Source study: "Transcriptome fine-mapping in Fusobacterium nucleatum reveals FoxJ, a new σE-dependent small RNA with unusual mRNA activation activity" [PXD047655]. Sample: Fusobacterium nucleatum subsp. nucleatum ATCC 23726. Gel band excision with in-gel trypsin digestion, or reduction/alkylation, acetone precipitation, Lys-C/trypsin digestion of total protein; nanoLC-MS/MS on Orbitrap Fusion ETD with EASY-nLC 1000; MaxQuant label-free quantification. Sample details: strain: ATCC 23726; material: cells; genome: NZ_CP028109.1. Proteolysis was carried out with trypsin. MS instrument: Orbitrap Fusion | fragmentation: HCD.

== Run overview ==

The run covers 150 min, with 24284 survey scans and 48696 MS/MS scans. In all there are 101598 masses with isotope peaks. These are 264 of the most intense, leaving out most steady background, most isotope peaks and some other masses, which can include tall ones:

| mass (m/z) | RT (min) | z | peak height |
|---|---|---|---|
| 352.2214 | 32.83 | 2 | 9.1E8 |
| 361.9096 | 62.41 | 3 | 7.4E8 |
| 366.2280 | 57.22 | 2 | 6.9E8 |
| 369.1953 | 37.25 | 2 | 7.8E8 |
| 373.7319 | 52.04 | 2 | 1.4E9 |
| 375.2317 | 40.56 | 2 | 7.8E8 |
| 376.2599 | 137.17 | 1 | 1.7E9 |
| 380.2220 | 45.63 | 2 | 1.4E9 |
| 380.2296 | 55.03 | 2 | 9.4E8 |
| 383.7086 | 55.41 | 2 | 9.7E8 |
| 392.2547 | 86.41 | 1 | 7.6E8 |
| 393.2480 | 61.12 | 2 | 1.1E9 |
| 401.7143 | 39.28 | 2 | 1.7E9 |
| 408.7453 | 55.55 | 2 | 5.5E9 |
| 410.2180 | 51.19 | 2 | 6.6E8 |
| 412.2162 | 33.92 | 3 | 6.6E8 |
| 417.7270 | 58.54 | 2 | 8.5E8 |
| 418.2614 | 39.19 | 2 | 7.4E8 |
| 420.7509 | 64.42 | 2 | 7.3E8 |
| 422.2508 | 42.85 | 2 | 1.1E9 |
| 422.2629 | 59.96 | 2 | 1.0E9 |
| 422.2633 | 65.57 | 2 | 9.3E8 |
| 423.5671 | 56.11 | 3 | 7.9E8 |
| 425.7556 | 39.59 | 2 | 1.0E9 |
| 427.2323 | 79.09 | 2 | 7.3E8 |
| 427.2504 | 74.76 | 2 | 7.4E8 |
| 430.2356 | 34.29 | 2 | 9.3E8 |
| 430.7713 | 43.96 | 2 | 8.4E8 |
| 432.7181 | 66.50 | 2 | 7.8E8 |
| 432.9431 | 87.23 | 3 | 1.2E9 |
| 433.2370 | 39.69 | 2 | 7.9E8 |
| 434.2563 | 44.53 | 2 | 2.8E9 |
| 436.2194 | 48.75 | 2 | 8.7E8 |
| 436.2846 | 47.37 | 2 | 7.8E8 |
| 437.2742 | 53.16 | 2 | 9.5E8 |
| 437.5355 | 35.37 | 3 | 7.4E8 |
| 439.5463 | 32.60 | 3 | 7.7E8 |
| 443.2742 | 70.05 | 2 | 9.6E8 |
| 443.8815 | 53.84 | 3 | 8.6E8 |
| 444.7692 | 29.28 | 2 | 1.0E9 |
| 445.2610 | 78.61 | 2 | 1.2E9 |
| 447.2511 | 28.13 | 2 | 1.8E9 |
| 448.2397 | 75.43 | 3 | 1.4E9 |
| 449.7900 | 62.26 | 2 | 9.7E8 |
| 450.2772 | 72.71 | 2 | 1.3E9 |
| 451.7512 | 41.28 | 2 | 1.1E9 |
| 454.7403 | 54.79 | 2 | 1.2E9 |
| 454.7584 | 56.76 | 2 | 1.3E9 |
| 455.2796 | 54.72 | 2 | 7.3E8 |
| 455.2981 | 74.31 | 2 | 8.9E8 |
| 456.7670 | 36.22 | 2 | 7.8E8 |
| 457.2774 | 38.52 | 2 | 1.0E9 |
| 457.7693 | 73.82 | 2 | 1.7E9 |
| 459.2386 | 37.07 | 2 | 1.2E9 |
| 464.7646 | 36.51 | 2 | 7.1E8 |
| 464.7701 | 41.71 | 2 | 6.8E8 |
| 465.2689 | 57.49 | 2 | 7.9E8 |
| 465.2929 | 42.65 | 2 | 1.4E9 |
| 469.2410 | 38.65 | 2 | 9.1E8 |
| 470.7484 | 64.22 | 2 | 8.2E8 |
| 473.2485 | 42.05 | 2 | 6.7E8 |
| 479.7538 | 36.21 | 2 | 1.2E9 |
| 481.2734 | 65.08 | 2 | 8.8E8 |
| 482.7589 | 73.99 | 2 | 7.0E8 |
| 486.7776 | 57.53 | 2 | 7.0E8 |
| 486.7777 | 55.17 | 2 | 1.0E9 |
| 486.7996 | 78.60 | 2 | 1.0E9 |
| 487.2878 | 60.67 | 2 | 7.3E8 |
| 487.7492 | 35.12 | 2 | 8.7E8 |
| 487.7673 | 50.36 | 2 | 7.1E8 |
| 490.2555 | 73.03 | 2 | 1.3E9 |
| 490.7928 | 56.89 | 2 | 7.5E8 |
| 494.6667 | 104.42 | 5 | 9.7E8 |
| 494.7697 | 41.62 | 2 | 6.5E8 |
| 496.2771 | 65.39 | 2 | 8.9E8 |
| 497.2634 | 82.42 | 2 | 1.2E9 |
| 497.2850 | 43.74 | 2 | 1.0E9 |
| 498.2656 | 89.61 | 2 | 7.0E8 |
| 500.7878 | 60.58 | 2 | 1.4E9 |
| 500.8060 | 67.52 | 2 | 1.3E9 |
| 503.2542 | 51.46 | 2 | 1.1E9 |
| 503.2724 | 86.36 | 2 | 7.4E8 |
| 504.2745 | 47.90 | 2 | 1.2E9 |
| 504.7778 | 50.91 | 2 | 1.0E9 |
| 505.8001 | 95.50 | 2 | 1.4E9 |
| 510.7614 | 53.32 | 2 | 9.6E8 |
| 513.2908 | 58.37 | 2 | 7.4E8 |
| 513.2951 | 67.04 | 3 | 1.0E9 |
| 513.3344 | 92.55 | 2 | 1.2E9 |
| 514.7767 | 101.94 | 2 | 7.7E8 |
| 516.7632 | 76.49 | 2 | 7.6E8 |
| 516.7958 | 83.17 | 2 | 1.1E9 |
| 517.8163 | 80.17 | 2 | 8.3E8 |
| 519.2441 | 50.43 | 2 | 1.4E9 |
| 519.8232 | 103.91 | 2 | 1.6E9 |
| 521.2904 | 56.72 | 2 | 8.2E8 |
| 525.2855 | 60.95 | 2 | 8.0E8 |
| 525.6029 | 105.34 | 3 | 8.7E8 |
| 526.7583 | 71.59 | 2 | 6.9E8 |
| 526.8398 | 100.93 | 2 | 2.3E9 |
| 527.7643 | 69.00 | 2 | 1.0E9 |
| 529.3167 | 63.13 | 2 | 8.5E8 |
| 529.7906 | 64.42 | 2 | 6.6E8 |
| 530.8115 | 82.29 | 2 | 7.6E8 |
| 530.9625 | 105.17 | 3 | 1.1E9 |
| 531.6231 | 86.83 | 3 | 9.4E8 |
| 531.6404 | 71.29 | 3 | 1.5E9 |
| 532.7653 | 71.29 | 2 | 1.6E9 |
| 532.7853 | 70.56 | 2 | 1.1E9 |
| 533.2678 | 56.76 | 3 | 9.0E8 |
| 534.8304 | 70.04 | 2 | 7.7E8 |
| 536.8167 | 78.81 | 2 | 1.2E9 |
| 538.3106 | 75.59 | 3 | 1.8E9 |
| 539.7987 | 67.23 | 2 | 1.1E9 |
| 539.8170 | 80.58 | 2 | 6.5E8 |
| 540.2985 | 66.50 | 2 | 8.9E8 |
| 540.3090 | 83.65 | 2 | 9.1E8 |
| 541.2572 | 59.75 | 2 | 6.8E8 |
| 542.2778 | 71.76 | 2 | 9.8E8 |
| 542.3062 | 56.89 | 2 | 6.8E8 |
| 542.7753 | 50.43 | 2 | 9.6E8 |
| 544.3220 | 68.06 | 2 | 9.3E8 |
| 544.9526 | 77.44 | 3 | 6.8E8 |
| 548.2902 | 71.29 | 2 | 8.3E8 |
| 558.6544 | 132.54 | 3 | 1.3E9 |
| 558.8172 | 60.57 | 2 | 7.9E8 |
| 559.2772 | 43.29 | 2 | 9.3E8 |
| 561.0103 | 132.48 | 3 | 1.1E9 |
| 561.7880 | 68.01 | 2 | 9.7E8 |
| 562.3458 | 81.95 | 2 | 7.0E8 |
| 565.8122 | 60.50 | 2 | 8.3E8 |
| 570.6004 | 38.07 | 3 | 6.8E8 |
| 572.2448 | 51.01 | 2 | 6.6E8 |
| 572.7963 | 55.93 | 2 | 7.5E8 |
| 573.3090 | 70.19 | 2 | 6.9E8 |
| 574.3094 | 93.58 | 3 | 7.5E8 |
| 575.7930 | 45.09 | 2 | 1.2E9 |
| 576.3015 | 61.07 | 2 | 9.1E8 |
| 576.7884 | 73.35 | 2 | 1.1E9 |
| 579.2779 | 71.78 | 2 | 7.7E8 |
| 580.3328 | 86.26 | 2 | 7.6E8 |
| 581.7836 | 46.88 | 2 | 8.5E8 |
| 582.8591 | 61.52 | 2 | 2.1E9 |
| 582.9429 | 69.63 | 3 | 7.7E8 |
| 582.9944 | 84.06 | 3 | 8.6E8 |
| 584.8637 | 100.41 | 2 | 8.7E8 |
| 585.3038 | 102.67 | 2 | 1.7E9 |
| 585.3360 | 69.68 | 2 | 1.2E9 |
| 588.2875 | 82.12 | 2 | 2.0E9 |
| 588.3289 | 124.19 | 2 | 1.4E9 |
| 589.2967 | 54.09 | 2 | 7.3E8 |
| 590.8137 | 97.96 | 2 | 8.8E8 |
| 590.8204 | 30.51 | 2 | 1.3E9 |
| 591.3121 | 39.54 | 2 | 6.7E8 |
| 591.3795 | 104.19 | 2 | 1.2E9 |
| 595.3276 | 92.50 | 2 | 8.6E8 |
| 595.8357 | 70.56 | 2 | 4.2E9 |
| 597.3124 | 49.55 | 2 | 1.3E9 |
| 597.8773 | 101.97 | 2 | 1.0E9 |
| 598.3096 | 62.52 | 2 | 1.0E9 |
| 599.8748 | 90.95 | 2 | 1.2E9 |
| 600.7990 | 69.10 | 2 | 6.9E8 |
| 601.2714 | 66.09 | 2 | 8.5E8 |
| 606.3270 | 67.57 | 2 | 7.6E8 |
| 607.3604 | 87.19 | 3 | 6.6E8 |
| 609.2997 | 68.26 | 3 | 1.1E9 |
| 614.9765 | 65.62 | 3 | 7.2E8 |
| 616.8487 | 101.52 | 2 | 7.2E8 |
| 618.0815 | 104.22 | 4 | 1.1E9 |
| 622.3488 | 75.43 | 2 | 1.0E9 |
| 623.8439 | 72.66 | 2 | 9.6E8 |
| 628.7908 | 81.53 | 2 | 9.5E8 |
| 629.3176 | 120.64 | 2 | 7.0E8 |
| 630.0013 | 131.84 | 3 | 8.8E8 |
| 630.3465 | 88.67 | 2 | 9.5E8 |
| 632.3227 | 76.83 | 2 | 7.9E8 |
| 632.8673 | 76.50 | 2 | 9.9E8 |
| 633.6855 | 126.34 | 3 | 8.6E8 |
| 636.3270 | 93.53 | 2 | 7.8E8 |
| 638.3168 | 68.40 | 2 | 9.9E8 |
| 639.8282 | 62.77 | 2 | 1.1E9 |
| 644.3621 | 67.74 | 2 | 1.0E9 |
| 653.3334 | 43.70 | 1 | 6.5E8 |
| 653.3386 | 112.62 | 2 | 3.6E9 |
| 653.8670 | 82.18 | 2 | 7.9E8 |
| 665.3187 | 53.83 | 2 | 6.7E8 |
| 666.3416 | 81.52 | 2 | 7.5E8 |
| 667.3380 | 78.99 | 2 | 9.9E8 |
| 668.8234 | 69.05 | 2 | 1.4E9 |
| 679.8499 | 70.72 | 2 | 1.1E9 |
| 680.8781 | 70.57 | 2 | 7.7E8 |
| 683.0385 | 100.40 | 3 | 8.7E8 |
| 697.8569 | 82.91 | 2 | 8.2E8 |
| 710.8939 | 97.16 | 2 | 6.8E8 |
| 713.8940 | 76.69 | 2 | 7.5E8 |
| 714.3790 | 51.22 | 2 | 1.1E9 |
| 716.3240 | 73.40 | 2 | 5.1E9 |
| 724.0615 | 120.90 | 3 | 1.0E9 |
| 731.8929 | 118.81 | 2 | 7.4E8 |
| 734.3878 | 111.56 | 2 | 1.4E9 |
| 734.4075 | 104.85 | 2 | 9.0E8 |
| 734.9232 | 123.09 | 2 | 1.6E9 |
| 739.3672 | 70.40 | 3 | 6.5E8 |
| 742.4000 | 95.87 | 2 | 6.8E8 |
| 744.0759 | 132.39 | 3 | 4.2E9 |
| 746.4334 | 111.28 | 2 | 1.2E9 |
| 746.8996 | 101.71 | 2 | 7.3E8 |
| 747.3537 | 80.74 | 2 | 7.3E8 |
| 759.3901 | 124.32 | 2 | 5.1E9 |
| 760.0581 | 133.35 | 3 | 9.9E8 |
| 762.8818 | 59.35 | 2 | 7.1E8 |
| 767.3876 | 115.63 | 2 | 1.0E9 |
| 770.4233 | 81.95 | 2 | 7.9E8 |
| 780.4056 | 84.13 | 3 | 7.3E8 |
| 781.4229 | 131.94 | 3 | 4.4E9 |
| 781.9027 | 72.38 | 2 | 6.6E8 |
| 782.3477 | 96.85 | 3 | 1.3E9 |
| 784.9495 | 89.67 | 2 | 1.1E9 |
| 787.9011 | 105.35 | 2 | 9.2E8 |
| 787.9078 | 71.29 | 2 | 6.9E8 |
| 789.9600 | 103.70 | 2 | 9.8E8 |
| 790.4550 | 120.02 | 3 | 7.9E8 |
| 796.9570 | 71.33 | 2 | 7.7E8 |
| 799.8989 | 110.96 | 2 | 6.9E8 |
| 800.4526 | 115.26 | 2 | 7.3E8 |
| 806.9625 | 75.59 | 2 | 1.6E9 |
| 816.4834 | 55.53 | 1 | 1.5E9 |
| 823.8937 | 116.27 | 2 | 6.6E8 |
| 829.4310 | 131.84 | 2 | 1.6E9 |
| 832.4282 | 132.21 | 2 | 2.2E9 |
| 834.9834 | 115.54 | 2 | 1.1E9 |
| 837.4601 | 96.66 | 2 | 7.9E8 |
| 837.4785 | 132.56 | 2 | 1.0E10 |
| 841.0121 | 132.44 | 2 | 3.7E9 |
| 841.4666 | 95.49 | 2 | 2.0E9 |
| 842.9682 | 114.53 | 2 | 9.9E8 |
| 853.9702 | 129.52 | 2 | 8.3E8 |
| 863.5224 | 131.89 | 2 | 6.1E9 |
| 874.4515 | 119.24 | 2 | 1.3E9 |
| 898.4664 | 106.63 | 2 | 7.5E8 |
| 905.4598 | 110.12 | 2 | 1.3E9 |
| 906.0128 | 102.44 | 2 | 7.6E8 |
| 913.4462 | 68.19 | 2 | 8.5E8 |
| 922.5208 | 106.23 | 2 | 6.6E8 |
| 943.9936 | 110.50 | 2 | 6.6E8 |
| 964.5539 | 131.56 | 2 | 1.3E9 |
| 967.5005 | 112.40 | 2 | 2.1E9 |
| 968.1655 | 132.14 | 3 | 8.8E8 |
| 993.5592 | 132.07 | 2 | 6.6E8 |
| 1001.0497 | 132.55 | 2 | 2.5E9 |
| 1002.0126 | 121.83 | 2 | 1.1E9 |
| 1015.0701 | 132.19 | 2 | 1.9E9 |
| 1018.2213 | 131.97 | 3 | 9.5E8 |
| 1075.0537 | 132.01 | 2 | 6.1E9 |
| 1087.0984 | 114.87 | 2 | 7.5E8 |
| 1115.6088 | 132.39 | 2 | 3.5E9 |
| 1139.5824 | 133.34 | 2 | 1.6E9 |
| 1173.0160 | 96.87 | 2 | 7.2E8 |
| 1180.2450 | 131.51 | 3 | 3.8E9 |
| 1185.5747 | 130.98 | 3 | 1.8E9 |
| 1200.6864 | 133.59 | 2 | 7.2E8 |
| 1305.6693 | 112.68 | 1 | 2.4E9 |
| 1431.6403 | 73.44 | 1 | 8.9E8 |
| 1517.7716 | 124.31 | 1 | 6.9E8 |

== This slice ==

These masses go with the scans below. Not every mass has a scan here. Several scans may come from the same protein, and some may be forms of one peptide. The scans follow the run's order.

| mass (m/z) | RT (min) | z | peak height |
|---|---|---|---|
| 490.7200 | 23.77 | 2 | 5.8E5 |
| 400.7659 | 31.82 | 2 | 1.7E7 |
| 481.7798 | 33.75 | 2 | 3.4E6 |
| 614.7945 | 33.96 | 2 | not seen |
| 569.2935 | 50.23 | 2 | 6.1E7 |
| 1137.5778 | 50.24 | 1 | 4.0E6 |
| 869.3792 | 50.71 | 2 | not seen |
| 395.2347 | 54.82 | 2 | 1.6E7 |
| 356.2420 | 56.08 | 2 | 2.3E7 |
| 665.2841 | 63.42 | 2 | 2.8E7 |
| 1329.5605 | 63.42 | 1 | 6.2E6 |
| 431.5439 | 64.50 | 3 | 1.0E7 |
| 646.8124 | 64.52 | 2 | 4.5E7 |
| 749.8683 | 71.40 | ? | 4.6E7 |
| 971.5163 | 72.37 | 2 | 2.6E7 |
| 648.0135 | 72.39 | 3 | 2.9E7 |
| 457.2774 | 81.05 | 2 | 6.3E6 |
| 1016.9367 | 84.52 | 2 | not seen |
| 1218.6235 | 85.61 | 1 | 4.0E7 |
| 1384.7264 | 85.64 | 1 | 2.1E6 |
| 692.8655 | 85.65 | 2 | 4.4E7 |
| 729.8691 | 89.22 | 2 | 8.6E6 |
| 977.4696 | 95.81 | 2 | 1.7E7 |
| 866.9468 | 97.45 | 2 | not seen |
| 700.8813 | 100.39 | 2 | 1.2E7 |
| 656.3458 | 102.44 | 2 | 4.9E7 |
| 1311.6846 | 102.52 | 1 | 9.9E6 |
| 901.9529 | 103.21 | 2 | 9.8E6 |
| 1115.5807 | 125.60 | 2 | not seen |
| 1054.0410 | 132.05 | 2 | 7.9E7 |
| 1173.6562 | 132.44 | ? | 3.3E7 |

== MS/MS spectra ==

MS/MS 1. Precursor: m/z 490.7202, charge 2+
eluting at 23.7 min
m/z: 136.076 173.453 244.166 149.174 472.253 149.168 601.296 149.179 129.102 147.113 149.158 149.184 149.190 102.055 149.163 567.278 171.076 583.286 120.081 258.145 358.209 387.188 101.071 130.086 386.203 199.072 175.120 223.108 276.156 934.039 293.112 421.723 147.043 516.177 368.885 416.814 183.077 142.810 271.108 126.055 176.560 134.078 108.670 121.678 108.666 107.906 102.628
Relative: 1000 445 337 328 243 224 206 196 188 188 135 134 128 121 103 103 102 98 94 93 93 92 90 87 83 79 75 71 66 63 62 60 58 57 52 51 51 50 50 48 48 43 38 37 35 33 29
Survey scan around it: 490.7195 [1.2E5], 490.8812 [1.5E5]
Hits:
* ESYENNPK (confidence 0.95)
Source protein: DUF4241 domain-containing protein (HMPREF0397_0599, D5RBL4)
Interpreted peaks: 102.055 (a1), 129.102 (y1-H2O), 130.086 (y1-NH3), 136.076 (imm. Y), 147.113 (y1), 199.072 (b2-H2O), 244.166 (y2), 293.112 (int(YE)), 358.209 (y3), 472.253 (y4), 583.286 (y5-H2O), 601.296 (y5)

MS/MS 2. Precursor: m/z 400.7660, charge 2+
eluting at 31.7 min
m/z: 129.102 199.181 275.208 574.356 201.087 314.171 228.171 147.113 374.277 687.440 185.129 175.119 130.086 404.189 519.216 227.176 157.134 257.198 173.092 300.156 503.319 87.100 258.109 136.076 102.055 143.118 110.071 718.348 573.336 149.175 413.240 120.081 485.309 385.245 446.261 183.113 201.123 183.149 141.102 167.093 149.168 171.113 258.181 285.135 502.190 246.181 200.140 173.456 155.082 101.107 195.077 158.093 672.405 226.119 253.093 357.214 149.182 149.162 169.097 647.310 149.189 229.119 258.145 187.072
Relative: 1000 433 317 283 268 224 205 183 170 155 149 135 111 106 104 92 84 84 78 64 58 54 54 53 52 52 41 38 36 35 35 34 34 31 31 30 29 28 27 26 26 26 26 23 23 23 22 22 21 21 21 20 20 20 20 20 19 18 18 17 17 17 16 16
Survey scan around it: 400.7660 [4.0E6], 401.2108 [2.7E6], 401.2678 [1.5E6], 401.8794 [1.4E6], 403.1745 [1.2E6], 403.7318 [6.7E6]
Hits:
* ILAEVKK (confidence 0.70)
* LIAEVKK (confidence 0.25)
Source protein: Pyridine nucleotide-disulfide oxidoreductase (HMPREF0397_1349, D5RDR4)
Interpreted peaks (top candidate): 101.107 (imm. K), 102.055 (imm. E), 129.102 (y1-H2O), 130.086 (y1-NH3), 147.113 (y1), 199.181 (a2), 227.176 (b2), 257.198 (y2-H2O), 258.181 (y2-NH3), 275.208 (y2), 300.156 (int(AEV)), 314.171 (int(LAE)), 357.214 (int(EVK)), 374.277 (y3), 413.240 (int(LAEV)), 485.309 (y4-H2O), 503.319 (y4), 574.356 (y5), 687.440 (y6)

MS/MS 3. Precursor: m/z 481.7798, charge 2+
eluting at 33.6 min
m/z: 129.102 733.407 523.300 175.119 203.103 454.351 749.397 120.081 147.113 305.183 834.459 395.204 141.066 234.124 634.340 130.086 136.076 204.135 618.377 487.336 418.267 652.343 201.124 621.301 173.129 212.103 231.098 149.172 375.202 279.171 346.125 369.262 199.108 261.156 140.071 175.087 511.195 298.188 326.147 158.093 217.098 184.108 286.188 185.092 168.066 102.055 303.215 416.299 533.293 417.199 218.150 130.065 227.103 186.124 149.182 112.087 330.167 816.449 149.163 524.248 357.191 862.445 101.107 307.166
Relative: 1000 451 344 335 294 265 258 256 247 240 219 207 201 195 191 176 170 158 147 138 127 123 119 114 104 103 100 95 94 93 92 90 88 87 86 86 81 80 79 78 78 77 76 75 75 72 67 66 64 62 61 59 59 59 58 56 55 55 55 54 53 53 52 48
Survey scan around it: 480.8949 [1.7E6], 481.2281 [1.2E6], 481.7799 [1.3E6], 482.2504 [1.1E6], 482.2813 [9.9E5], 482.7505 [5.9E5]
Hits:
* KTVTDLTGK (confidence 0.99)
Source protein: Periplasmic binding protein (HMPREF0397_0124, D5RA89)
Interpreted peaks: 101.107 (a1), 129.102 (y1-H2O), 130.086 (y1-NH3), 147.113 (y1), 186.124 (y2-H2O), 201.124 (y4-NH3++), 204.135 (y2), 305.183 (y3), 330.167 (int(TDL)), 417.199 (int(TVTD)), 418.267 (y4), 533.293 (y5), 634.340 (y6), 733.407 (y7), 816.449 (b8), 834.459 (y8)

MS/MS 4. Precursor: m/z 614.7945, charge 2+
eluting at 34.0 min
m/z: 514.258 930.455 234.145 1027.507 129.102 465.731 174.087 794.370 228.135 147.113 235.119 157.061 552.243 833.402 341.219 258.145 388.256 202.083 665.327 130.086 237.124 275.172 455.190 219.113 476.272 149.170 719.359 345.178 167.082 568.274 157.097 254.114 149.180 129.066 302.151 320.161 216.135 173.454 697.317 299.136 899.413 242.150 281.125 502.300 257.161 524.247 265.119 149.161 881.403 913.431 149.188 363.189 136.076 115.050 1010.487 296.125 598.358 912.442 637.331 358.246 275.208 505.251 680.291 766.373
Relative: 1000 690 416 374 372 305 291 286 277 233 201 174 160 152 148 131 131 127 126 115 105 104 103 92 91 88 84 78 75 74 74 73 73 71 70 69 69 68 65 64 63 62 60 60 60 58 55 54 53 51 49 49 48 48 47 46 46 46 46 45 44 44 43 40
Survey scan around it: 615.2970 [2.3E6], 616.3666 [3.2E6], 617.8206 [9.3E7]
Hits:
* NSPPNNELESK (confidence 0.99)
Source protein: Uncharacterized protein (HMPREF0397_1964, D5RFH9)
Interpreted peaks: 129.102 (y1-H2O), 130.086 (y1-NH3), 147.113 (y1), 174.087 (a2), 202.083 (b2), 216.135 (y2-H2O), 234.145 (y2), 281.125 (b3-H2O), 299.136 (b3), 345.178 (y3-H2O), 363.189 (y3), 455.190 (int(PNNE)), 465.731 (y8++), 476.272 (y4), 505.251 (y9-H2O++), 514.258 (y9++), 552.243 (int(PPNNE)), 568.274 (int(PNNEL)), 665.327 (int(PPNNEL)), 697.317 (int(PNNELE)), 719.359 (y6), 833.402 (y7), 912.442 (y8-H2O), 913.431 (y8-NH3), 930.455 (y8), 1010.487 (y9-NH3), 1027.507 (y9)

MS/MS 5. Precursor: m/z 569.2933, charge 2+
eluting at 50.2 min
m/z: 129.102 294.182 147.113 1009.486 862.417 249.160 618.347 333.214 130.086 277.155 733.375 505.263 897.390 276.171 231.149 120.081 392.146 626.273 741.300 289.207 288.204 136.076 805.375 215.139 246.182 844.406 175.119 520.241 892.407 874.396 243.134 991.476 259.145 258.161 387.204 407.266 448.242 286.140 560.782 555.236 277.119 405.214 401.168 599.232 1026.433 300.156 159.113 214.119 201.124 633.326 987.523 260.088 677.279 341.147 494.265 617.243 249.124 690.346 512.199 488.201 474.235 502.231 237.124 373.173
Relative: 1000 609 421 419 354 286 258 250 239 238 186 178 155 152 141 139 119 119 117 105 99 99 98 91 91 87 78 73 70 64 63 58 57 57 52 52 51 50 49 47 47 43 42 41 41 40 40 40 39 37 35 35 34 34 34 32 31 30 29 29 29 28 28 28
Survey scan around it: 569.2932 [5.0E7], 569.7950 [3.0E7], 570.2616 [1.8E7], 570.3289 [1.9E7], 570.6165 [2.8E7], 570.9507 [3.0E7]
Hits:
* KFEDLGDSVK (confidence 0.99)
Source protein: Pyridine nucleotide-disulfide oxidoreductase (HMPREF0397_1349, D5RDR4)
Interpreted peaks: 120.081 (imm. F), 129.102 (y1-H2O), 130.086 (y1-NH3), 147.113 (y1), 246.182 (y2), 249.124 (int(FE-CO)), 258.161 (b2-H2O), 259.145 (b2-NH3), 260.088 (int(GDS)), 276.171 (b2), 277.119 (int(FE)), 286.140 (int(DLG)), 333.214 (y3), 373.173 (int(LGDS)), 387.204 (b3-H2O), 392.146 (int(FED)), 401.168 (int(DLGD)), 405.214 (b3), 448.242 (y4), 502.231 (b4-H2O), 505.263 (y5), 520.241 (b4), 560.782 (prec-NH3++), 618.347 (y6), 633.326 (b5), 690.346 (b6), 733.375 (y7), 805.375 (b7), 844.406 (y8-H2O), 862.417 (y8), 874.396 (b8-H2O), 892.407 (b8), 991.476 (b9), 1009.486 (y9)

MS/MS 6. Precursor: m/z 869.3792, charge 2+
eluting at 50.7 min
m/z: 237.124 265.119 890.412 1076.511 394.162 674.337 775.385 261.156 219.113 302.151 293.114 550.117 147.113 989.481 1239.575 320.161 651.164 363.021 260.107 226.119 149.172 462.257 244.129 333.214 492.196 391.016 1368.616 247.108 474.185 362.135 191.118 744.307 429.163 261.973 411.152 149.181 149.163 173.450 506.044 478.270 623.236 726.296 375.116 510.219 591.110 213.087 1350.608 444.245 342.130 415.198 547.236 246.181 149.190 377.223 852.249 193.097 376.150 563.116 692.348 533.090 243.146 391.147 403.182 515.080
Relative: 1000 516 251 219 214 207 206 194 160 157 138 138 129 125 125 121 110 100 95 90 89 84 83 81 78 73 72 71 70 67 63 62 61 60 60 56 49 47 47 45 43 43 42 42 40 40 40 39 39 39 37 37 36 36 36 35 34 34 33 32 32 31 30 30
Hits: no peptide assigned

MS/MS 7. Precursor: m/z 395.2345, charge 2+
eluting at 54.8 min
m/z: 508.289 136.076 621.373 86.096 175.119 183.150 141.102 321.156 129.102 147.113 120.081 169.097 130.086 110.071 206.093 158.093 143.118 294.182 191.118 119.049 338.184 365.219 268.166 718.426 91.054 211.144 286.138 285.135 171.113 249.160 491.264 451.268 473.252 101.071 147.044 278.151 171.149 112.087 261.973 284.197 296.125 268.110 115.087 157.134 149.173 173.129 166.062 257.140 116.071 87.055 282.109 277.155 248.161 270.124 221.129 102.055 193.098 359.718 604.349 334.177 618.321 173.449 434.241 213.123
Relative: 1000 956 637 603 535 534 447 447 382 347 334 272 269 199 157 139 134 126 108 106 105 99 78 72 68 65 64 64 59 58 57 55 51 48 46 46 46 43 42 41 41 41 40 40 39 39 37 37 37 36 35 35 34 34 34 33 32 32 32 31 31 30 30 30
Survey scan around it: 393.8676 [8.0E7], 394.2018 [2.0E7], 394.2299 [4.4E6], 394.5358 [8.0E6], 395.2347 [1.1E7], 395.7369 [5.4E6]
Hits:
* APIGIYR (confidence 0.99)
Source protein: Periplasmic binding protein (HMPREF0397_0124, D5RA89)
Interpreted peaks: 86.096 (imm. L/I), 112.087 (imm. R-NH3), 136.076 (imm. Y), 141.102 (a2), 143.118 (int(IG-CO)), 158.093 (y1-NH3), 169.097 (b2), 171.113 (int(IG)), 175.119 (y1), 183.150 (int(PI-CO)), 211.144 (int(PI)), 249.160 (int(IY-CO)), 268.166 (int(PIG)), 277.155 (int(IY)), 284.197 (int(IGI)), 321.156 (y2-NH3), 334.177 (int(GIY)), 338.184 (y2), 359.718 (y6++), 434.241 (y3-NH3), 451.268 (y3), 491.264 (y4-NH3), 508.289 (y4), 604.349 (y5-NH3), 621.373 (y5), 718.426 (y6)

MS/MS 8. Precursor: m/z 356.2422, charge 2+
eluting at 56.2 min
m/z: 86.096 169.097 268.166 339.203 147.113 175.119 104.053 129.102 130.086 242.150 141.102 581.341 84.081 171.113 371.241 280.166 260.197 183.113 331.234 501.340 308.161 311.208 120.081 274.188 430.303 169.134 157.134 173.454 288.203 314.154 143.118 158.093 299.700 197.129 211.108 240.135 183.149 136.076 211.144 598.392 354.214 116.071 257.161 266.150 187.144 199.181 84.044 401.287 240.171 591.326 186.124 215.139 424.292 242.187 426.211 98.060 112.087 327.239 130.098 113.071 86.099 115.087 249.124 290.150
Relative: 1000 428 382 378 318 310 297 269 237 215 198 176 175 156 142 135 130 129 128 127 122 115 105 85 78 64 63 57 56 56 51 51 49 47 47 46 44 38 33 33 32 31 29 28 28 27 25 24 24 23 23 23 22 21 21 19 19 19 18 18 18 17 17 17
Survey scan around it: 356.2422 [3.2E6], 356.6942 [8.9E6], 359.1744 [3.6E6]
Hits:
* IPAVAIK (confidence 0.99)
Source protein: Periplasmic binding protein (HMPREF0397_0124, D5RA89)
Interpreted peaks: 84.081 (imm. K-NH3), 86.096 (imm. L/I), 129.102 (y1-H2O), 130.086 (y1-NH3), 147.113 (y1), 183.149 (a2), 211.144 (b2), 242.150 (int(AVA)), 242.187 (y2-H2O), 260.197 (y2), 268.166 (int(PAV)), 299.700 (y6++), 331.234 (y3), 339.203 (int(PAVA)), 430.303 (y4), 501.340 (y5), 598.392 (y6)

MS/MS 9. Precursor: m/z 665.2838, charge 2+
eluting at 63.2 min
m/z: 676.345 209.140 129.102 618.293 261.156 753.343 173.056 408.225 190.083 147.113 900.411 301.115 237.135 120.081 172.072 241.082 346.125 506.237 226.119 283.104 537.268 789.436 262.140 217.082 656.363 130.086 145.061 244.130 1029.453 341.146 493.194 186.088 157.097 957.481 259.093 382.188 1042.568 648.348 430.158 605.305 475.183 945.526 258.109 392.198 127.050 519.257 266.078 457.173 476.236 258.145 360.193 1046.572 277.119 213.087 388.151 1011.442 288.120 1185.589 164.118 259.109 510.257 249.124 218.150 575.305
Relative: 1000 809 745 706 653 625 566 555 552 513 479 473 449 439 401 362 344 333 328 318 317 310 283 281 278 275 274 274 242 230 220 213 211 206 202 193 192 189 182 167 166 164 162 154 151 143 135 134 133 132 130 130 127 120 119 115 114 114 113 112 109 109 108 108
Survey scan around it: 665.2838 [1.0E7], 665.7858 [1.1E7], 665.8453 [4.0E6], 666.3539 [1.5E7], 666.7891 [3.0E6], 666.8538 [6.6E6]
Hits:
* DGQEFSEEFNK (confidence 0.99)
Source protein: Pyridine nucleotide-disulfide oxidoreductase (HMPREF0397_1349, D5RDR4)
Interpreted peaks: 120.081 (imm. F), 129.102 (y1-H2O), 130.086 (y1-NH3), 145.061 (a2), 147.113 (y1), 173.056 (b2), 244.130 (y2-NH3), 261.156 (y2), 283.104 (b3-H2O), 301.115 (b3), 346.125 (int(SEE)), 408.225 (y3), 430.158 (b4), 493.194 (int(EFSE)), 519.257 (y4-H2O), 537.268 (y4), 753.343 (y6), 900.411 (y7), 1011.442 (y8-H2O), 1029.453 (y8)

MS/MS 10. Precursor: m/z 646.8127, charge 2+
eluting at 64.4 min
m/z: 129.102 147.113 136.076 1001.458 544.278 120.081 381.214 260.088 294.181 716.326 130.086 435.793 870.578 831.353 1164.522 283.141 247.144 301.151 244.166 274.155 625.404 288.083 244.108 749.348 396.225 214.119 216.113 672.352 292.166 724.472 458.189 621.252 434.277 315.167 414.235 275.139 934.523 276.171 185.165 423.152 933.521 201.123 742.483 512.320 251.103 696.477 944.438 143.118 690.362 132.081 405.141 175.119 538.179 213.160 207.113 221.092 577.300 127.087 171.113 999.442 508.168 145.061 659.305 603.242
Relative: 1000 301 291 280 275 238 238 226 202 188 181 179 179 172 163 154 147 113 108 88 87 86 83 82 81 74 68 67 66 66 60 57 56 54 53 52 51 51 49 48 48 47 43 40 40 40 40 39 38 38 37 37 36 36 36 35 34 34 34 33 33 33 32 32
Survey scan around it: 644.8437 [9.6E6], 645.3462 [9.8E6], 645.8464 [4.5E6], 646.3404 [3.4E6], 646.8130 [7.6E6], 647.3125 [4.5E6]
Hits:
* KYGIDGDYSFK (confidence 0.99)
Source protein: Pyridine nucleotide-disulfide oxidoreductase (HMPREF0397_1349, D5RDR4)
Interpreted peaks: 120.081 (imm. F), 129.102 (y1-H2O), 130.086 (y1-NH3), 136.076 (imm. Y), 143.118 (int(GI-CO)), 147.113 (y1), 171.113 (int(GI)), 221.092 (int(YG)), 251.103 (int(YS)), 274.155 (b2-H2O), 275.139 (b2-NH3), 276.171 (y2-H2O), 288.083 (int(DGD)), 292.166 (b2), 294.181 (y2), 381.214 (y3), 423.152 (int(GDYS)), 544.278 (y4), 577.300 (b5), 659.305 (y5), 716.326 (y6), 749.348 (b7), 831.353 (y7), 944.438 (y8), 999.442 (b9), 1001.458 (y9), 1164.522 (y10)

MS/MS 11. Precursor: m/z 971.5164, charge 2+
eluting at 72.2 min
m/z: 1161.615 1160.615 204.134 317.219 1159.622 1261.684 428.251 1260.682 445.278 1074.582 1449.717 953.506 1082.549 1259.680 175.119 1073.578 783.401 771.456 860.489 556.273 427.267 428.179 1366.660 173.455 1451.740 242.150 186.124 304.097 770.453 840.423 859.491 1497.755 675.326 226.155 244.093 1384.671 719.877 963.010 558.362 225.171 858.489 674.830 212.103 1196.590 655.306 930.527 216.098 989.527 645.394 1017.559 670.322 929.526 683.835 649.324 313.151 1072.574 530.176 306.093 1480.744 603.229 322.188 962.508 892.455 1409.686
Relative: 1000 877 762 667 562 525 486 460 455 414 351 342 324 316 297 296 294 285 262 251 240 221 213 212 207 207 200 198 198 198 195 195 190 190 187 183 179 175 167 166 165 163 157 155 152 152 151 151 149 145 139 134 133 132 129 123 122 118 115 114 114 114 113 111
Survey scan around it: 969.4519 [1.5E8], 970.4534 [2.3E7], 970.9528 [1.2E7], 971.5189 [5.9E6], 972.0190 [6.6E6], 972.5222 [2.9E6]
Hits:
* KPNTDNLGLENTSIQLGK (confidence 0.99)
Source protein: Pyridine nucleotide-disulfide oxidoreductase (HMPREF0397_1349, D5RDR4)
Interpreted peaks: 186.124 (y2-H2O), 204.134 (y2), 212.103 (int(PN)), 216.098 (int(NT)), 226.155 (b2), 242.150 (int(IQ)), 244.093 (int(EN)), 313.151 (int(PNT)), 317.219 (y3), 322.188 (b3-H2O), 427.267 (y4-H2O), 428.179 (int(PNTD)), 428.251 (y4-NH3), 445.278 (y4), 556.273 (b5), 558.362 (y5), 645.394 (y6), 649.324 (b12++), 655.306 (int(PNTDNL)), 670.322 (b6), 683.835 (b13-H2O++), 783.401 (b7), 840.423 (b8), 860.489 (y8), 953.506 (b9), 962.508 (prec-H2O++), 963.010 (prec-NH3++), 989.527 (y9), 1082.549 (b10), 1196.590 (b11), 1366.660 (b13-H2O), 1384.671 (b13), 1497.755 (b14)

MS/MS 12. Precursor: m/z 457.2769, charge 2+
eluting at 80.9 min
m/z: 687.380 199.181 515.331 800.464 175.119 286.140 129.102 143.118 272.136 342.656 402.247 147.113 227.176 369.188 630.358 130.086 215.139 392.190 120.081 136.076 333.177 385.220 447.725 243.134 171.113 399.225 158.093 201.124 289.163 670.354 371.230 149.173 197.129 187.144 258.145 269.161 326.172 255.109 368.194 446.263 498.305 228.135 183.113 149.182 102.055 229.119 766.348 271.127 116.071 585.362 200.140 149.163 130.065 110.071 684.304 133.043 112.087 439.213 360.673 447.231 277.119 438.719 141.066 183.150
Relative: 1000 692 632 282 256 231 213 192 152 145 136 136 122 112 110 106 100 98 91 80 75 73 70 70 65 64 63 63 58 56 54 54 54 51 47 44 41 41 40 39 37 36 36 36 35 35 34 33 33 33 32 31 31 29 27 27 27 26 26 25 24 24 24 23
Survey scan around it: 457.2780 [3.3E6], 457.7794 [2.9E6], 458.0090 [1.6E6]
Hits:
* LLGDILNR (confidence 0.99)
Source protein: Periplasmic binding protein (HMPREF0397_0124, D5RA89)
Interpreted peaks: 112.087 (imm. R-NH3), 143.118 (int(LG-CO)), 158.093 (y1-NH3), 171.113 (int(LG)), 175.119 (y1), 199.181 (a2), 200.140 (int(LN-CO)), 201.124 (int(DI-CO)), 227.176 (b2), 228.135 (int(LN)), 229.119 (int(DI)), 272.136 (y2-NH3), 286.140 (int(LGD)), 289.163 (y2), 371.230 (a4), 385.220 (y3-NH3), 399.225 (b4), 402.247 (y3), 498.305 (y4-NH3), 515.331 (y4), 630.358 (y5), 670.354 (y6-NH3), 687.380 (y6), 800.464 (y7)

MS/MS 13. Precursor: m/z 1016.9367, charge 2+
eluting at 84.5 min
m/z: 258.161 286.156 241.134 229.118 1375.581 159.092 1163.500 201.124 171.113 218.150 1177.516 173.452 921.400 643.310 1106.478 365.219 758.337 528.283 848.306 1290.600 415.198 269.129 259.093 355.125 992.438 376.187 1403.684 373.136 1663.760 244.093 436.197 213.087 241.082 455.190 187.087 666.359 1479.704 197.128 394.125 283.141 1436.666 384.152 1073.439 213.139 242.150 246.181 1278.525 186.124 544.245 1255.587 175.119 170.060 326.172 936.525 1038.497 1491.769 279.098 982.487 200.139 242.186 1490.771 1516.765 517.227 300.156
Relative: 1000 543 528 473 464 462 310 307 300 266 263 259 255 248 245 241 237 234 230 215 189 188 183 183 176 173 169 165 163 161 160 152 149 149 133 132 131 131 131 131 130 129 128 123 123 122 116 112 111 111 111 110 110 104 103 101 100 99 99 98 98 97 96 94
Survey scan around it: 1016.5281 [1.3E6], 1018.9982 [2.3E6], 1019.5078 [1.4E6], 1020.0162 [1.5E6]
Hits:
* WVEENPDGNAYDDYFAK (confidence 0.99)
Source protein: DUF4241 domain-containing protein (HMPREF0397_0599, D5RBL4)
Interpreted peaks: 159.092 (imm. W), 200.139 (y2-H2O), 201.124 (y2-NH3), 213.087 (int(PD)), 218.150 (y2), 229.118 (int(VE)), 241.082 (int(EE-H2O)), 244.093 (int(EN)), 258.161 (a2), 259.093 (int(EE)), 279.098 (int(YD)), 286.156 (b2), 355.125 (int(EEN-H2O)), 365.219 (y3), 373.136 (int(EEN)), 384.152 (int(NPDG)), 394.125 (int(YDD)), 415.198 (b3), 455.190 (int(PDGNA)), 528.283 (y4), 544.245 (b4), 643.310 (y5), 758.337 (y6), 921.400 (y7), 992.438 (y8), 1106.478 (y9), 1163.500 (y10), 1278.525 (y11), 1375.581 (y12)

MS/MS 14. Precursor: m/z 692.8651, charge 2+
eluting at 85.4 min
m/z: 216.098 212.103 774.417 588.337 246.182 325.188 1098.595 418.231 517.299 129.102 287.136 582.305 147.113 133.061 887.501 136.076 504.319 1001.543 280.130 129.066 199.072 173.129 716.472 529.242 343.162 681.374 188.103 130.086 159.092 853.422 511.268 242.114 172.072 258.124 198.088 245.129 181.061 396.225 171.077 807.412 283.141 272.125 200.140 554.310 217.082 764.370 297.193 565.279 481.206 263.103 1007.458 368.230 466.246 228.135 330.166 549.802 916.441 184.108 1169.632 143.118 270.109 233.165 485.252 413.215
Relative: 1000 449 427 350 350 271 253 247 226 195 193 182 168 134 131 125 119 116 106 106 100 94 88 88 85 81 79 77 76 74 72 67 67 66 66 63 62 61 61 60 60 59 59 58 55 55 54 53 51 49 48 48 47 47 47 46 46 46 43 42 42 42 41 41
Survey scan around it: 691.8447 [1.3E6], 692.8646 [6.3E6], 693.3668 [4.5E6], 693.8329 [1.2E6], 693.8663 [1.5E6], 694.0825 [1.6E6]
Hits:
* TNAPNIWAVGDVK (confidence 0.99)
Source protein: Pyridine nucleotide-disulfide oxidoreductase (HMPREF0397_1349, D5RDR4)
Interpreted peaks: 129.102 (y1-H2O), 130.086 (y1-NH3), 147.113 (y1), 159.092 (imm. W), 184.108 (int(PN-CO)), 188.103 (a2), 198.088 (b2-H2O), 199.072 (b2-NH3), 200.140 (int(NI-CO)), 212.103 (int(PN)), 216.098 (b2), 228.135 (int(NI)), 246.182 (y2), 258.124 (int(WA)), 270.109 (b3-NH3), 272.125 (int(VGD)), 283.141 (int(NAP)), 287.136 (b3), 325.188 (int(PNI)), 343.162 (int(AVGD)), 396.225 (int(APNI)), 418.231 (y4), 481.206 (b5-NH3), 485.252 (int(NIWA)), 511.268 (int(PNIW)), 517.299 (y5), 549.802 (y10++), 582.305 (int(PNIWA)), 588.337 (y6), 681.374 (int(PNIWAV)), 774.417 (y7), 887.501 (y8), 1001.543 (y9), 1098.595 (y10), 1169.632 (y11)

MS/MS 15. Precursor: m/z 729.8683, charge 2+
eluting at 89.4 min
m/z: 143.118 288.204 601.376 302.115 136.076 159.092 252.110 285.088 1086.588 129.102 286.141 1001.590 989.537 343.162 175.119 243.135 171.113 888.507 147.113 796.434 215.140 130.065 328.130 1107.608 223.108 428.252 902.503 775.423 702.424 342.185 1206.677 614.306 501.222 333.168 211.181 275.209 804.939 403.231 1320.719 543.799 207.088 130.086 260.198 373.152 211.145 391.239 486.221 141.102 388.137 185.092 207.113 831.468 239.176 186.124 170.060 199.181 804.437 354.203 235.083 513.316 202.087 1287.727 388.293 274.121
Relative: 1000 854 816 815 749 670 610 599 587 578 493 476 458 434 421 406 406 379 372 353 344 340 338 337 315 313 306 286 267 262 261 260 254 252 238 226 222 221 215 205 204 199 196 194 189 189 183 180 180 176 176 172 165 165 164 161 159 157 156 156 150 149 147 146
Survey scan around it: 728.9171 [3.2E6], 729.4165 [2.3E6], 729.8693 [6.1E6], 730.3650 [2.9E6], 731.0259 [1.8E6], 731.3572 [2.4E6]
Hits:
* WDAPSAETPLMIK (confidence 0.99)
Source protein: Periplasmic binding protein (HMPREF0397_0124, D5RA89)
Interpreted peaks: 129.102 (y1-H2O), 130.086 (y1-NH3), 147.113 (y1), 159.092 (imm. W), 260.198 (y2), 274.121 (a2), 302.115 (b2), 342.185 (int(PLM)), 373.152 (b3), 391.239 (y3), 486.221 (int(PSAET)), 543.799 (y10++), 601.376 (y5), 702.424 (y6), 831.468 (y7), 902.503 (y8), 989.537 (y9), 1086.588 (y10)
Looks chimeric with: GIDGILIEEEIKK (2+, m/z 728.91): 171.113 (b2), 275.209 (y2), 286.141 (b3), 343.162 (b4), 388.293 (y3), 775.423 (y6), 888.507 (y7), 1001.590 (y8)

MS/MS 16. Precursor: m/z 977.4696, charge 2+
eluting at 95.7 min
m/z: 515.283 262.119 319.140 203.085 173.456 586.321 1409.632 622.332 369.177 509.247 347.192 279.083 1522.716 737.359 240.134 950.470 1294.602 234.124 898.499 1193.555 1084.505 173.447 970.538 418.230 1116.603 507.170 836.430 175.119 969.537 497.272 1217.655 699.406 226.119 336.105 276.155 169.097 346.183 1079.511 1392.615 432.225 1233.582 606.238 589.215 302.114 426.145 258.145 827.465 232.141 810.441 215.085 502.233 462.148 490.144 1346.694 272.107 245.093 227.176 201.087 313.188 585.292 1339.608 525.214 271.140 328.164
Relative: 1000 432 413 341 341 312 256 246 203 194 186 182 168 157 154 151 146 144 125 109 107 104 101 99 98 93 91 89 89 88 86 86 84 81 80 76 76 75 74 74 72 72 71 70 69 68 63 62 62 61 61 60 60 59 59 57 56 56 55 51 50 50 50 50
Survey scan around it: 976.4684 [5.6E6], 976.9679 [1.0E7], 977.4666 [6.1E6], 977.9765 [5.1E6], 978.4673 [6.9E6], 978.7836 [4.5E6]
Hits:
* NFGLLDTNENVDIYNGR (confidence 0.50)
* NFGILDTNENVDIYNGR (confidence 0.50)
Source protein: Pyridine nucleotide-disulfide oxidoreductase (HMPREF0397_1349, D5RDR4)
Interpreted peaks (top candidate): 175.119 (y1), 232.141 (y2), 234.124 (a2), 245.093 (b2-NH3), 262.119 (b2), 302.114 (b3-NH3), 319.140 (b3), 346.183 (y3), 432.225 (b4), 509.247 (y4), 622.332 (y5), 737.359 (y6), 836.430 (y7), 950.470 (y8), 1079.511 (y9), 1193.555 (y10), 1294.602 (y11), 1392.615 (y12-NH3), 1409.632 (y12), 1522.716 (y13)
Looks chimeric with: M(+15.99)MGGNVETFAAQLAPAAEK (2+, m/z 976.47): 276.155 (y2), 279.083 (b2), 336.105 (b3), 347.192 (y3), 418.230 (y4), 507.170 (b5), 515.283 (y5), 586.321 (y6), 606.238 (b6), 699.406 (y7), 827.465 (y8), 898.499 (y9), 969.537 (y10), 1116.603 (y11), 1217.655 (y12), 1346.694 (y13)

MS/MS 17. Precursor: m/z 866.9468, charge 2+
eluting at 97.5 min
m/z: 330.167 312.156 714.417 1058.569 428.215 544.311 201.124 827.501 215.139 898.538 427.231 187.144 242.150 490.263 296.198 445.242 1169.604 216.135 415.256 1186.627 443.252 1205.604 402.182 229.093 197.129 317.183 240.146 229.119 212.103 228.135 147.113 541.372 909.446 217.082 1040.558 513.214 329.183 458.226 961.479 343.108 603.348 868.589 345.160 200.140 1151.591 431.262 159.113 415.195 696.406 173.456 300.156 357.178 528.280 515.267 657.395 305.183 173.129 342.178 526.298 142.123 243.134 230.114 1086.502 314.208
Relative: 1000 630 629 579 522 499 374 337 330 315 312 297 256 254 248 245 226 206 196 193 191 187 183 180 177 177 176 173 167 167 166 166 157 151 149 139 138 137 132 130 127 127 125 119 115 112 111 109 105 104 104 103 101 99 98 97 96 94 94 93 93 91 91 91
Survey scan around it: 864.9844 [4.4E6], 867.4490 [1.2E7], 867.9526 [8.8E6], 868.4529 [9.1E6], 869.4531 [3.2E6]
Hits:
* SVNNIMIDMAGGVNVAK (confidence 0.50)
* something unlisted (confidence 0.50)
Source protein: Periplasmic binding protein (HMPREF0397_0124, D5RA89), if the peptide is right
Interpreted peaks: 147.113 (y1), 159.113 (a2), 200.140 (y2-H2O), 201.124 (y2-NH3), 415.195 (b4), 431.262 (y4), 528.280 (b5), 961.479 (y10), 1205.604 (y12)
Looks chimeric with: LSILEEDTDIIGQSAK (2+, m/z 866.46): 305.183 (y3), 314.208 (b3), 490.263 (y5), 603.348 (y6)

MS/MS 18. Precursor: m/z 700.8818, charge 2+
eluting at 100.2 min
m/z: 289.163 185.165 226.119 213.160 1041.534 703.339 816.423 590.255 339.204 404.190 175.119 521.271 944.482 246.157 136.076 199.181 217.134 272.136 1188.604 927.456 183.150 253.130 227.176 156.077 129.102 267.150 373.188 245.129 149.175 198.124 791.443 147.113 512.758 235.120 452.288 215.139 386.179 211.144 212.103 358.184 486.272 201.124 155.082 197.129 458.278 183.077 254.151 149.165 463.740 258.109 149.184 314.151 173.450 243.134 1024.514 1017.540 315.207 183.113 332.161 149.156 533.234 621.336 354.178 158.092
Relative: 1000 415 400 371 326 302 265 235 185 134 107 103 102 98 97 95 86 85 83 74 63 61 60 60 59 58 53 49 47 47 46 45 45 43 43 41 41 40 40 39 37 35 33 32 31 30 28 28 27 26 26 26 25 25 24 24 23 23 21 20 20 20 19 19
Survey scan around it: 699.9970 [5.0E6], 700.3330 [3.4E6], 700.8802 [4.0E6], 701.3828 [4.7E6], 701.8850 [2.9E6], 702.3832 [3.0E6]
Hits:
* IVFPQILGEN(+0.98)NR (confidence 0.99)
Source protein: Pyridine nucleotide-disulfide oxidoreductase (HMPREF0397_1349, D5RDR4)
Interpreted peaks: 158.092 (y1-NH3), 175.119 (y1), 185.165 (a2), 198.124 (int(PQ-CO)), 199.181 (int(IL-CO)), 213.160 (b2), 217.134 (int(FP-CO)), 226.119 (int(PQ)), 227.176 (int(IL)), 245.129 (int(FP)), 272.136 (y2-NH3), 289.163 (y2), 339.204 (int(PQI)), 373.188 (int(FPQ)), 386.179 (y3-H2O), 404.190 (y3), 452.288 (int(PQIL)), 463.740 (y8-H2O++), 486.272 (int(FPQI)), 512.758 (y9-NH3++), 521.271 (y9++), 533.234 (y4), 590.255 (y5), 703.339 (y6), 816.423 (y7), 927.456 (y8-NH3), 944.482 (y8), 1024.514 (y9-NH3), 1041.534 (y9), 1188.604 (y10)

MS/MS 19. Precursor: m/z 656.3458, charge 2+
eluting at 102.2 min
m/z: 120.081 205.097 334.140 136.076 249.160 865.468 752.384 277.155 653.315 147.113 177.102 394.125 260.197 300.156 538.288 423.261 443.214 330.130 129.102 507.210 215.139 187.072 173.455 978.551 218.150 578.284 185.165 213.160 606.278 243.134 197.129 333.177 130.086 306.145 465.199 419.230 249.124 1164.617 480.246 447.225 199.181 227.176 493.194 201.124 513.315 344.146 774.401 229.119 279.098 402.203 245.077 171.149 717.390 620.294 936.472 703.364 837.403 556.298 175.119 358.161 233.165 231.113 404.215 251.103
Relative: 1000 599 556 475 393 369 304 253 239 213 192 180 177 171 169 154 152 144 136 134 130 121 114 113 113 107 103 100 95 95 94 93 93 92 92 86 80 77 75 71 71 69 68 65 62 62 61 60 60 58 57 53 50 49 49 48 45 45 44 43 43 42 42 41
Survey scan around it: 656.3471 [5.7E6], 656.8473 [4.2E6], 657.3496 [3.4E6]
Hits:
* FGEILVDDYLK (confidence 0.99)
Source protein: Pyridine nucleotide-disulfide oxidoreductase (HMPREF0397_1349, D5RDR4)
Interpreted peaks: 120.081 (imm. F), 129.102 (y1-H2O), 130.086 (y1-NH3), 136.076 (imm. Y), 147.113 (y1), 177.102 (a2), 185.165 (int(LV-CO)), 187.072 (int(GE)), 199.181 (int(IL-CO)), 205.097 (b2), 213.160 (int(LV)), 215.139 (int(EI-CO)), 227.176 (int(IL)), 243.134 (int(EI)), 249.160 (int(YL-CO)), 251.103 (int(DY-CO)), 260.197 (y2), 277.155 (int(YL)), 279.098 (int(DY)), 300.156 (int(GEI)), 306.145 (a3), 330.130 (int(VDD)), 334.140 (b3), 394.125 (int(DDY)), 419.230 (a4), 423.261 (y3), 443.214 (int(LVDD)), 447.225 (b4), 493.194 (int(VDDY)), 507.210 (int(DDYL)), 538.288 (y4), 653.315 (y5), 752.384 (y6), 774.401 (b7), 865.468 (y7), 978.551 (y8), 1164.617 (y10)

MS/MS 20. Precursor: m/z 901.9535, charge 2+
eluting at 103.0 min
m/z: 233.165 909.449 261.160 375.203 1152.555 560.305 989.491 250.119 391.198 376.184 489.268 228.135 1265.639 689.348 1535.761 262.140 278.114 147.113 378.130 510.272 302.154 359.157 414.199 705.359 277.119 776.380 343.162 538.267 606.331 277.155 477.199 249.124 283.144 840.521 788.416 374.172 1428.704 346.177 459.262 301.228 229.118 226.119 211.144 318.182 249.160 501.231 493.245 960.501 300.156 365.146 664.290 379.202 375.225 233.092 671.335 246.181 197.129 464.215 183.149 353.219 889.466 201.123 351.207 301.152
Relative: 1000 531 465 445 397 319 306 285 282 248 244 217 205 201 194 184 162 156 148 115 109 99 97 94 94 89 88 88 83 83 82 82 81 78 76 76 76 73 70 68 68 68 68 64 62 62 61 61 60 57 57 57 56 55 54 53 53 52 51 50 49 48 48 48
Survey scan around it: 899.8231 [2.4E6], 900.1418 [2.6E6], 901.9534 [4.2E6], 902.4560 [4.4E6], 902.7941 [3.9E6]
Hits:
* FLNYLYSNVEALNDK (confidence 0.99)
Source protein: Uncharacterized protein (HMPREF0397_1964, D5RFH9)
Interpreted peaks: 147.113 (y1), 201.123 (int(VE-CO)), 228.135 (int(LN)), 229.118 (int(VE)), 233.165 (a2), 249.160 (int(YL-CO)), 250.119 (int(NY-CO)), 261.160 (b2), 262.140 (y2), 277.155 (int(YL)), 278.114 (int(NY)), 300.156 (int(VEA)), 301.152 (int(SNV)), 343.162 (int(NVE)), 359.157 (y3-NH3), 365.146 (int(YSN)), 375.203 (b3), 376.184 (y3), 391.198 (int(LNY)), 414.199 (int(NVEA)), 464.215 (int(YSNV)), 489.268 (y4), 510.272 (a4), 538.267 (b4), 560.305 (y5), 671.335 (y6-H2O), 689.348 (y6), 788.416 (y7), 989.491 (y9), 1152.555 (y10), 1265.639 (y11), 1428.704 (y12)

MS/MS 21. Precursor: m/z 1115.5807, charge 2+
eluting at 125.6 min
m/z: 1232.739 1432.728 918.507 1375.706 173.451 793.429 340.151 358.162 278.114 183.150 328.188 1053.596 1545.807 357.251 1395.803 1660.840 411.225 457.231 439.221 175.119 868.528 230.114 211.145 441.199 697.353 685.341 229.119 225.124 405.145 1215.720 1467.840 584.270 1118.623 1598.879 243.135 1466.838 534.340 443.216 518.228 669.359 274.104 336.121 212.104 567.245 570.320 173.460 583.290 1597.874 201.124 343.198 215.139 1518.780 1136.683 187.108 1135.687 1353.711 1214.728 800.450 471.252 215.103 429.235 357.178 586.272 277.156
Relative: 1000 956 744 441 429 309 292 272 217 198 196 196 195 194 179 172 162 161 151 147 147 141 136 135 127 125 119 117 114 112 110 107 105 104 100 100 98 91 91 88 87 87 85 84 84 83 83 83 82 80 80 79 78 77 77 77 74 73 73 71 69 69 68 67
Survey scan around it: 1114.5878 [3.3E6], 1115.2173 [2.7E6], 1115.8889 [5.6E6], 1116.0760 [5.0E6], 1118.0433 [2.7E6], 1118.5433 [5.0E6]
Hits:
* ELDVLDIGPC(+57.02)SIPTGEFLVR (confidence 0.99)
Source protein: DUF4241 domain-containing protein (HMPREF0397_0599, D5RBL4)
Interpreted peaks: 175.119 (y1), 215.139 (a2), 225.124 (b2-H2O), 243.135 (b2), 328.188 (int(LDV)), 340.151 (b3-H2O), 358.162 (b3), 429.235 (a4), 439.221 (b4-H2O), 443.216 (int(DVLD)), 457.231 (b4), 534.340 (y4), 570.320 (b5), 685.341 (b6), 918.507 (y8), 1118.623 (y10), 1375.706 (y12), 1432.728 (y13), 1545.807 (y14), 1660.840 (y15)

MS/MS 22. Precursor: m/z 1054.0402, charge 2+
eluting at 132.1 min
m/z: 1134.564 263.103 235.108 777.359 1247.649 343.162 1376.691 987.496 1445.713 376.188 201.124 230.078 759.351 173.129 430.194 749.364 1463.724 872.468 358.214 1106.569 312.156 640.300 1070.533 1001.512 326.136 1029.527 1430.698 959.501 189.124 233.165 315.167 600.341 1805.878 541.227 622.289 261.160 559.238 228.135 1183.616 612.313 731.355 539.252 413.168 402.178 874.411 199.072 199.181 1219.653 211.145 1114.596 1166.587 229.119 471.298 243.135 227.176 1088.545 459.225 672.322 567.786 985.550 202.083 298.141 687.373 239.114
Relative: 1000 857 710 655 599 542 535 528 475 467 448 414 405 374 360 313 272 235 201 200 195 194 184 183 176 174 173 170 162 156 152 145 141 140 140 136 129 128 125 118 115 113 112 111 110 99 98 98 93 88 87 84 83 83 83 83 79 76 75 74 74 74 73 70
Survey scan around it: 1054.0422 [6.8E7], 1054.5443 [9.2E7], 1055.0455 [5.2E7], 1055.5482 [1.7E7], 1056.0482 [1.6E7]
Hits:
* DFIYTHPIFIESLNDILG (confidence 0.99)
Source protein: Pyridine nucleotide-disulfide oxidoreductase (HMPREF0397_1349, D5RDR4)
Interpreted peaks: 173.129 (int(SL-CO)), 189.124 (y2), 199.181 (int(IL-CO)), 201.124 (int(SL)), 202.083 (int(ND-CO)), 211.145 (int(PI)), 227.176 (int(IL)), 228.135 (int(LN)), 229.119 (int(DI)), 230.078 (int(ND)), 233.165 (int(FI-CO)), 235.108 (a2), 239.114 (int(TH)), 243.135 (int(IE)), 261.160 (int(FI)), 263.103 (b2), 315.167 (int(SLN)), 343.162 (int(LND)), 358.214 (int(PIF)), 376.188 (b3), 402.178 (int(YTH)), 430.194 (int(SLND)), 471.298 (int(PIFI)), 539.252 (b4), 567.786 (b9++), 600.341 (int(PIFIE)), 622.289 (b5-H2O), 640.300 (b5), 687.373 (int(PIFIES)), 749.364 (a6), 759.351 (b6-H2O), 777.359 (b6), 874.411 (b7), 959.501 (a8), 987.496 (b8), 1106.569 (a9), 1134.564 (b9), 1219.653 (a10), 1247.649 (b10), 1376.691 (b11), 1445.713 (b12-H2O), 1463.724 (b12), 1805.878 (b15)

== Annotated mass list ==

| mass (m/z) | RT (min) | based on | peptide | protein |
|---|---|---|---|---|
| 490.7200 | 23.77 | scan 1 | ESYENNPK | DUF4241 domain-containing protein (D5RBL4) |
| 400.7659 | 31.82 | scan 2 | ILAEVKK (I or L uncertain) | Pyridine nucleotide-disulfide oxidoreductase (D5RDR4) |
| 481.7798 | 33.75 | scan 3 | KTVTDLTGK | Periplasmic binding protein (D5RA89) |
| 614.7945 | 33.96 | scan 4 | NSPPNNELESK | Uncharacterized protein (D5RFH9) |
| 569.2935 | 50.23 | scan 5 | KFEDLGDSVK | Pyridine nucleotide-disulfide oxidoreductase (D5RDR4) |
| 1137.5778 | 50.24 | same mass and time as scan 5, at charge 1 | KFEDLGDSVK | Pyridine nucleotide-disulfide oxidoreductase (D5RDR4) |
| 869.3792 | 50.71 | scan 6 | no label | - |
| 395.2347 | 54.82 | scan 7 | APIGIYR | Periplasmic binding protein (D5RA89) |
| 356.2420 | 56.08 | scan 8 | IPAVAIK | Periplasmic binding protein (D5RA89) |
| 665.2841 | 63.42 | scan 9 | DGQEFSEEFNK | Pyridine nucleotide-disulfide oxidoreductase (D5RDR4) |
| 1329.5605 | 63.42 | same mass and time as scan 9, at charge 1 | DGQEFSEEFNK | Pyridine nucleotide-disulfide oxidoreductase (D5RDR4) |
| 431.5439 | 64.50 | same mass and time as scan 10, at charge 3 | KYGIDGDYSFK | Pyridine nucleotide-disulfide oxidoreductase (D5RDR4) |
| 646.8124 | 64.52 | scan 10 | KYGIDGDYSFK | Pyridine nucleotide-disulfide oxidoreductase (D5RDR4) |
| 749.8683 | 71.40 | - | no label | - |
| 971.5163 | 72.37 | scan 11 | KPNTDNLGLENTSIQLGK | Pyridine nucleotide-disulfide oxidoreductase (D5RDR4) |
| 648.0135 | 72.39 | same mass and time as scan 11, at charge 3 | KPNTDNLGLENTSIQLGK | Pyridine nucleotide-disulfide oxidoreductase (D5RDR4) |
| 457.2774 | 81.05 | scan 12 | LLGDILNR | Periplasmic binding protein (D5RA89) |
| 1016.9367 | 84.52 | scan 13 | WVEENPDGNAYDDYFAK | DUF4241 domain-containing protein (D5RBL4) |
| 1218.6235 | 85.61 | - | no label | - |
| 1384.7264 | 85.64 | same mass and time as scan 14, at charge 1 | TNAPNIWAVGDVK | Pyridine nucleotide-disulfide oxidoreductase (D5RDR4) |
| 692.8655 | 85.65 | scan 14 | TNAPNIWAVGDVK | Pyridine nucleotide-disulfide oxidoreductase (D5RDR4) |
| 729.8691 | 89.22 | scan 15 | WDAPSAETPLMIK | Periplasmic binding protein (D5RA89) |
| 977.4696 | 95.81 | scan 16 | NFGLLDTNENVDIYNGR (I or L uncertain) | Pyridine nucleotide-disulfide oxidoreductase (D5RDR4) |
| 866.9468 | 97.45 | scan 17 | SVNNIMIDMAGGVNVAK (only a guess) | Periplasmic binding protein (D5RA89), if the peptide is right |
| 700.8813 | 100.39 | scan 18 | IVFPQILGEN(+0.98)NR | Pyridine nucleotide-disulfide oxidoreductase (D5RDR4) |
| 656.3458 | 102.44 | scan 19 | FGEILVDDYLK | Pyridine nucleotide-disulfide oxidoreductase (D5RDR4) |
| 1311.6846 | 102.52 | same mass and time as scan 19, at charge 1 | FGEILVDDYLK | Pyridine nucleotide-disulfide oxidoreductase (D5RDR4) |
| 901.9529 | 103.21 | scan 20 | FLNYLYSNVEALNDK | Uncharacterized protein (D5RFH9) |
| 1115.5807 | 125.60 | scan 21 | ELDVLDIGPC(+57.02)SIPTGEFLVR | DUF4241 domain-containing protein (D5RBL4) |
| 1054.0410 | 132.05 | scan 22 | DFIYTHPIFIESLNDILG | Pyridine nucleotide-disulfide oxidoreductase (D5RDR4) |
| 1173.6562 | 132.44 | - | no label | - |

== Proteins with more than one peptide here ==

- Scans 1, 13 and 21: 3 peptides of DUF4241 domain-containing protein (HMPREF0397_0599, D5RBL4). These scans cover residues 37-56, 157-173 and 177-184 of its 251 residues.
- Scans 2, 5, 9, 10, 11, 14, 16, 18, 19 and 22: 10 peptides of Pyridine nucleotide-disulfide oxidoreductase (HMPREF0397_1349, D5RDR4). These scans cover residues 61-77, 99-115, 241-250, 256-266, 274-315, 330-341 and 442-459 of its 459 residues.
- Scans 3, 7, 8, 12 and 15: 5 peptides of Periplasmic binding protein (HMPREF0397_0124, D5RA89). These scans cover residues 22-30, 130-136, 149-156 and 280-299 of its 350 residues. Scan 17 may belong here too.
- Scans 4 and 20: 2 peptides of Uncharacterized protein (HMPREF0397_1964, D5RFH9). These scans cover residues 138-148 and 158-172 of its 184 residues.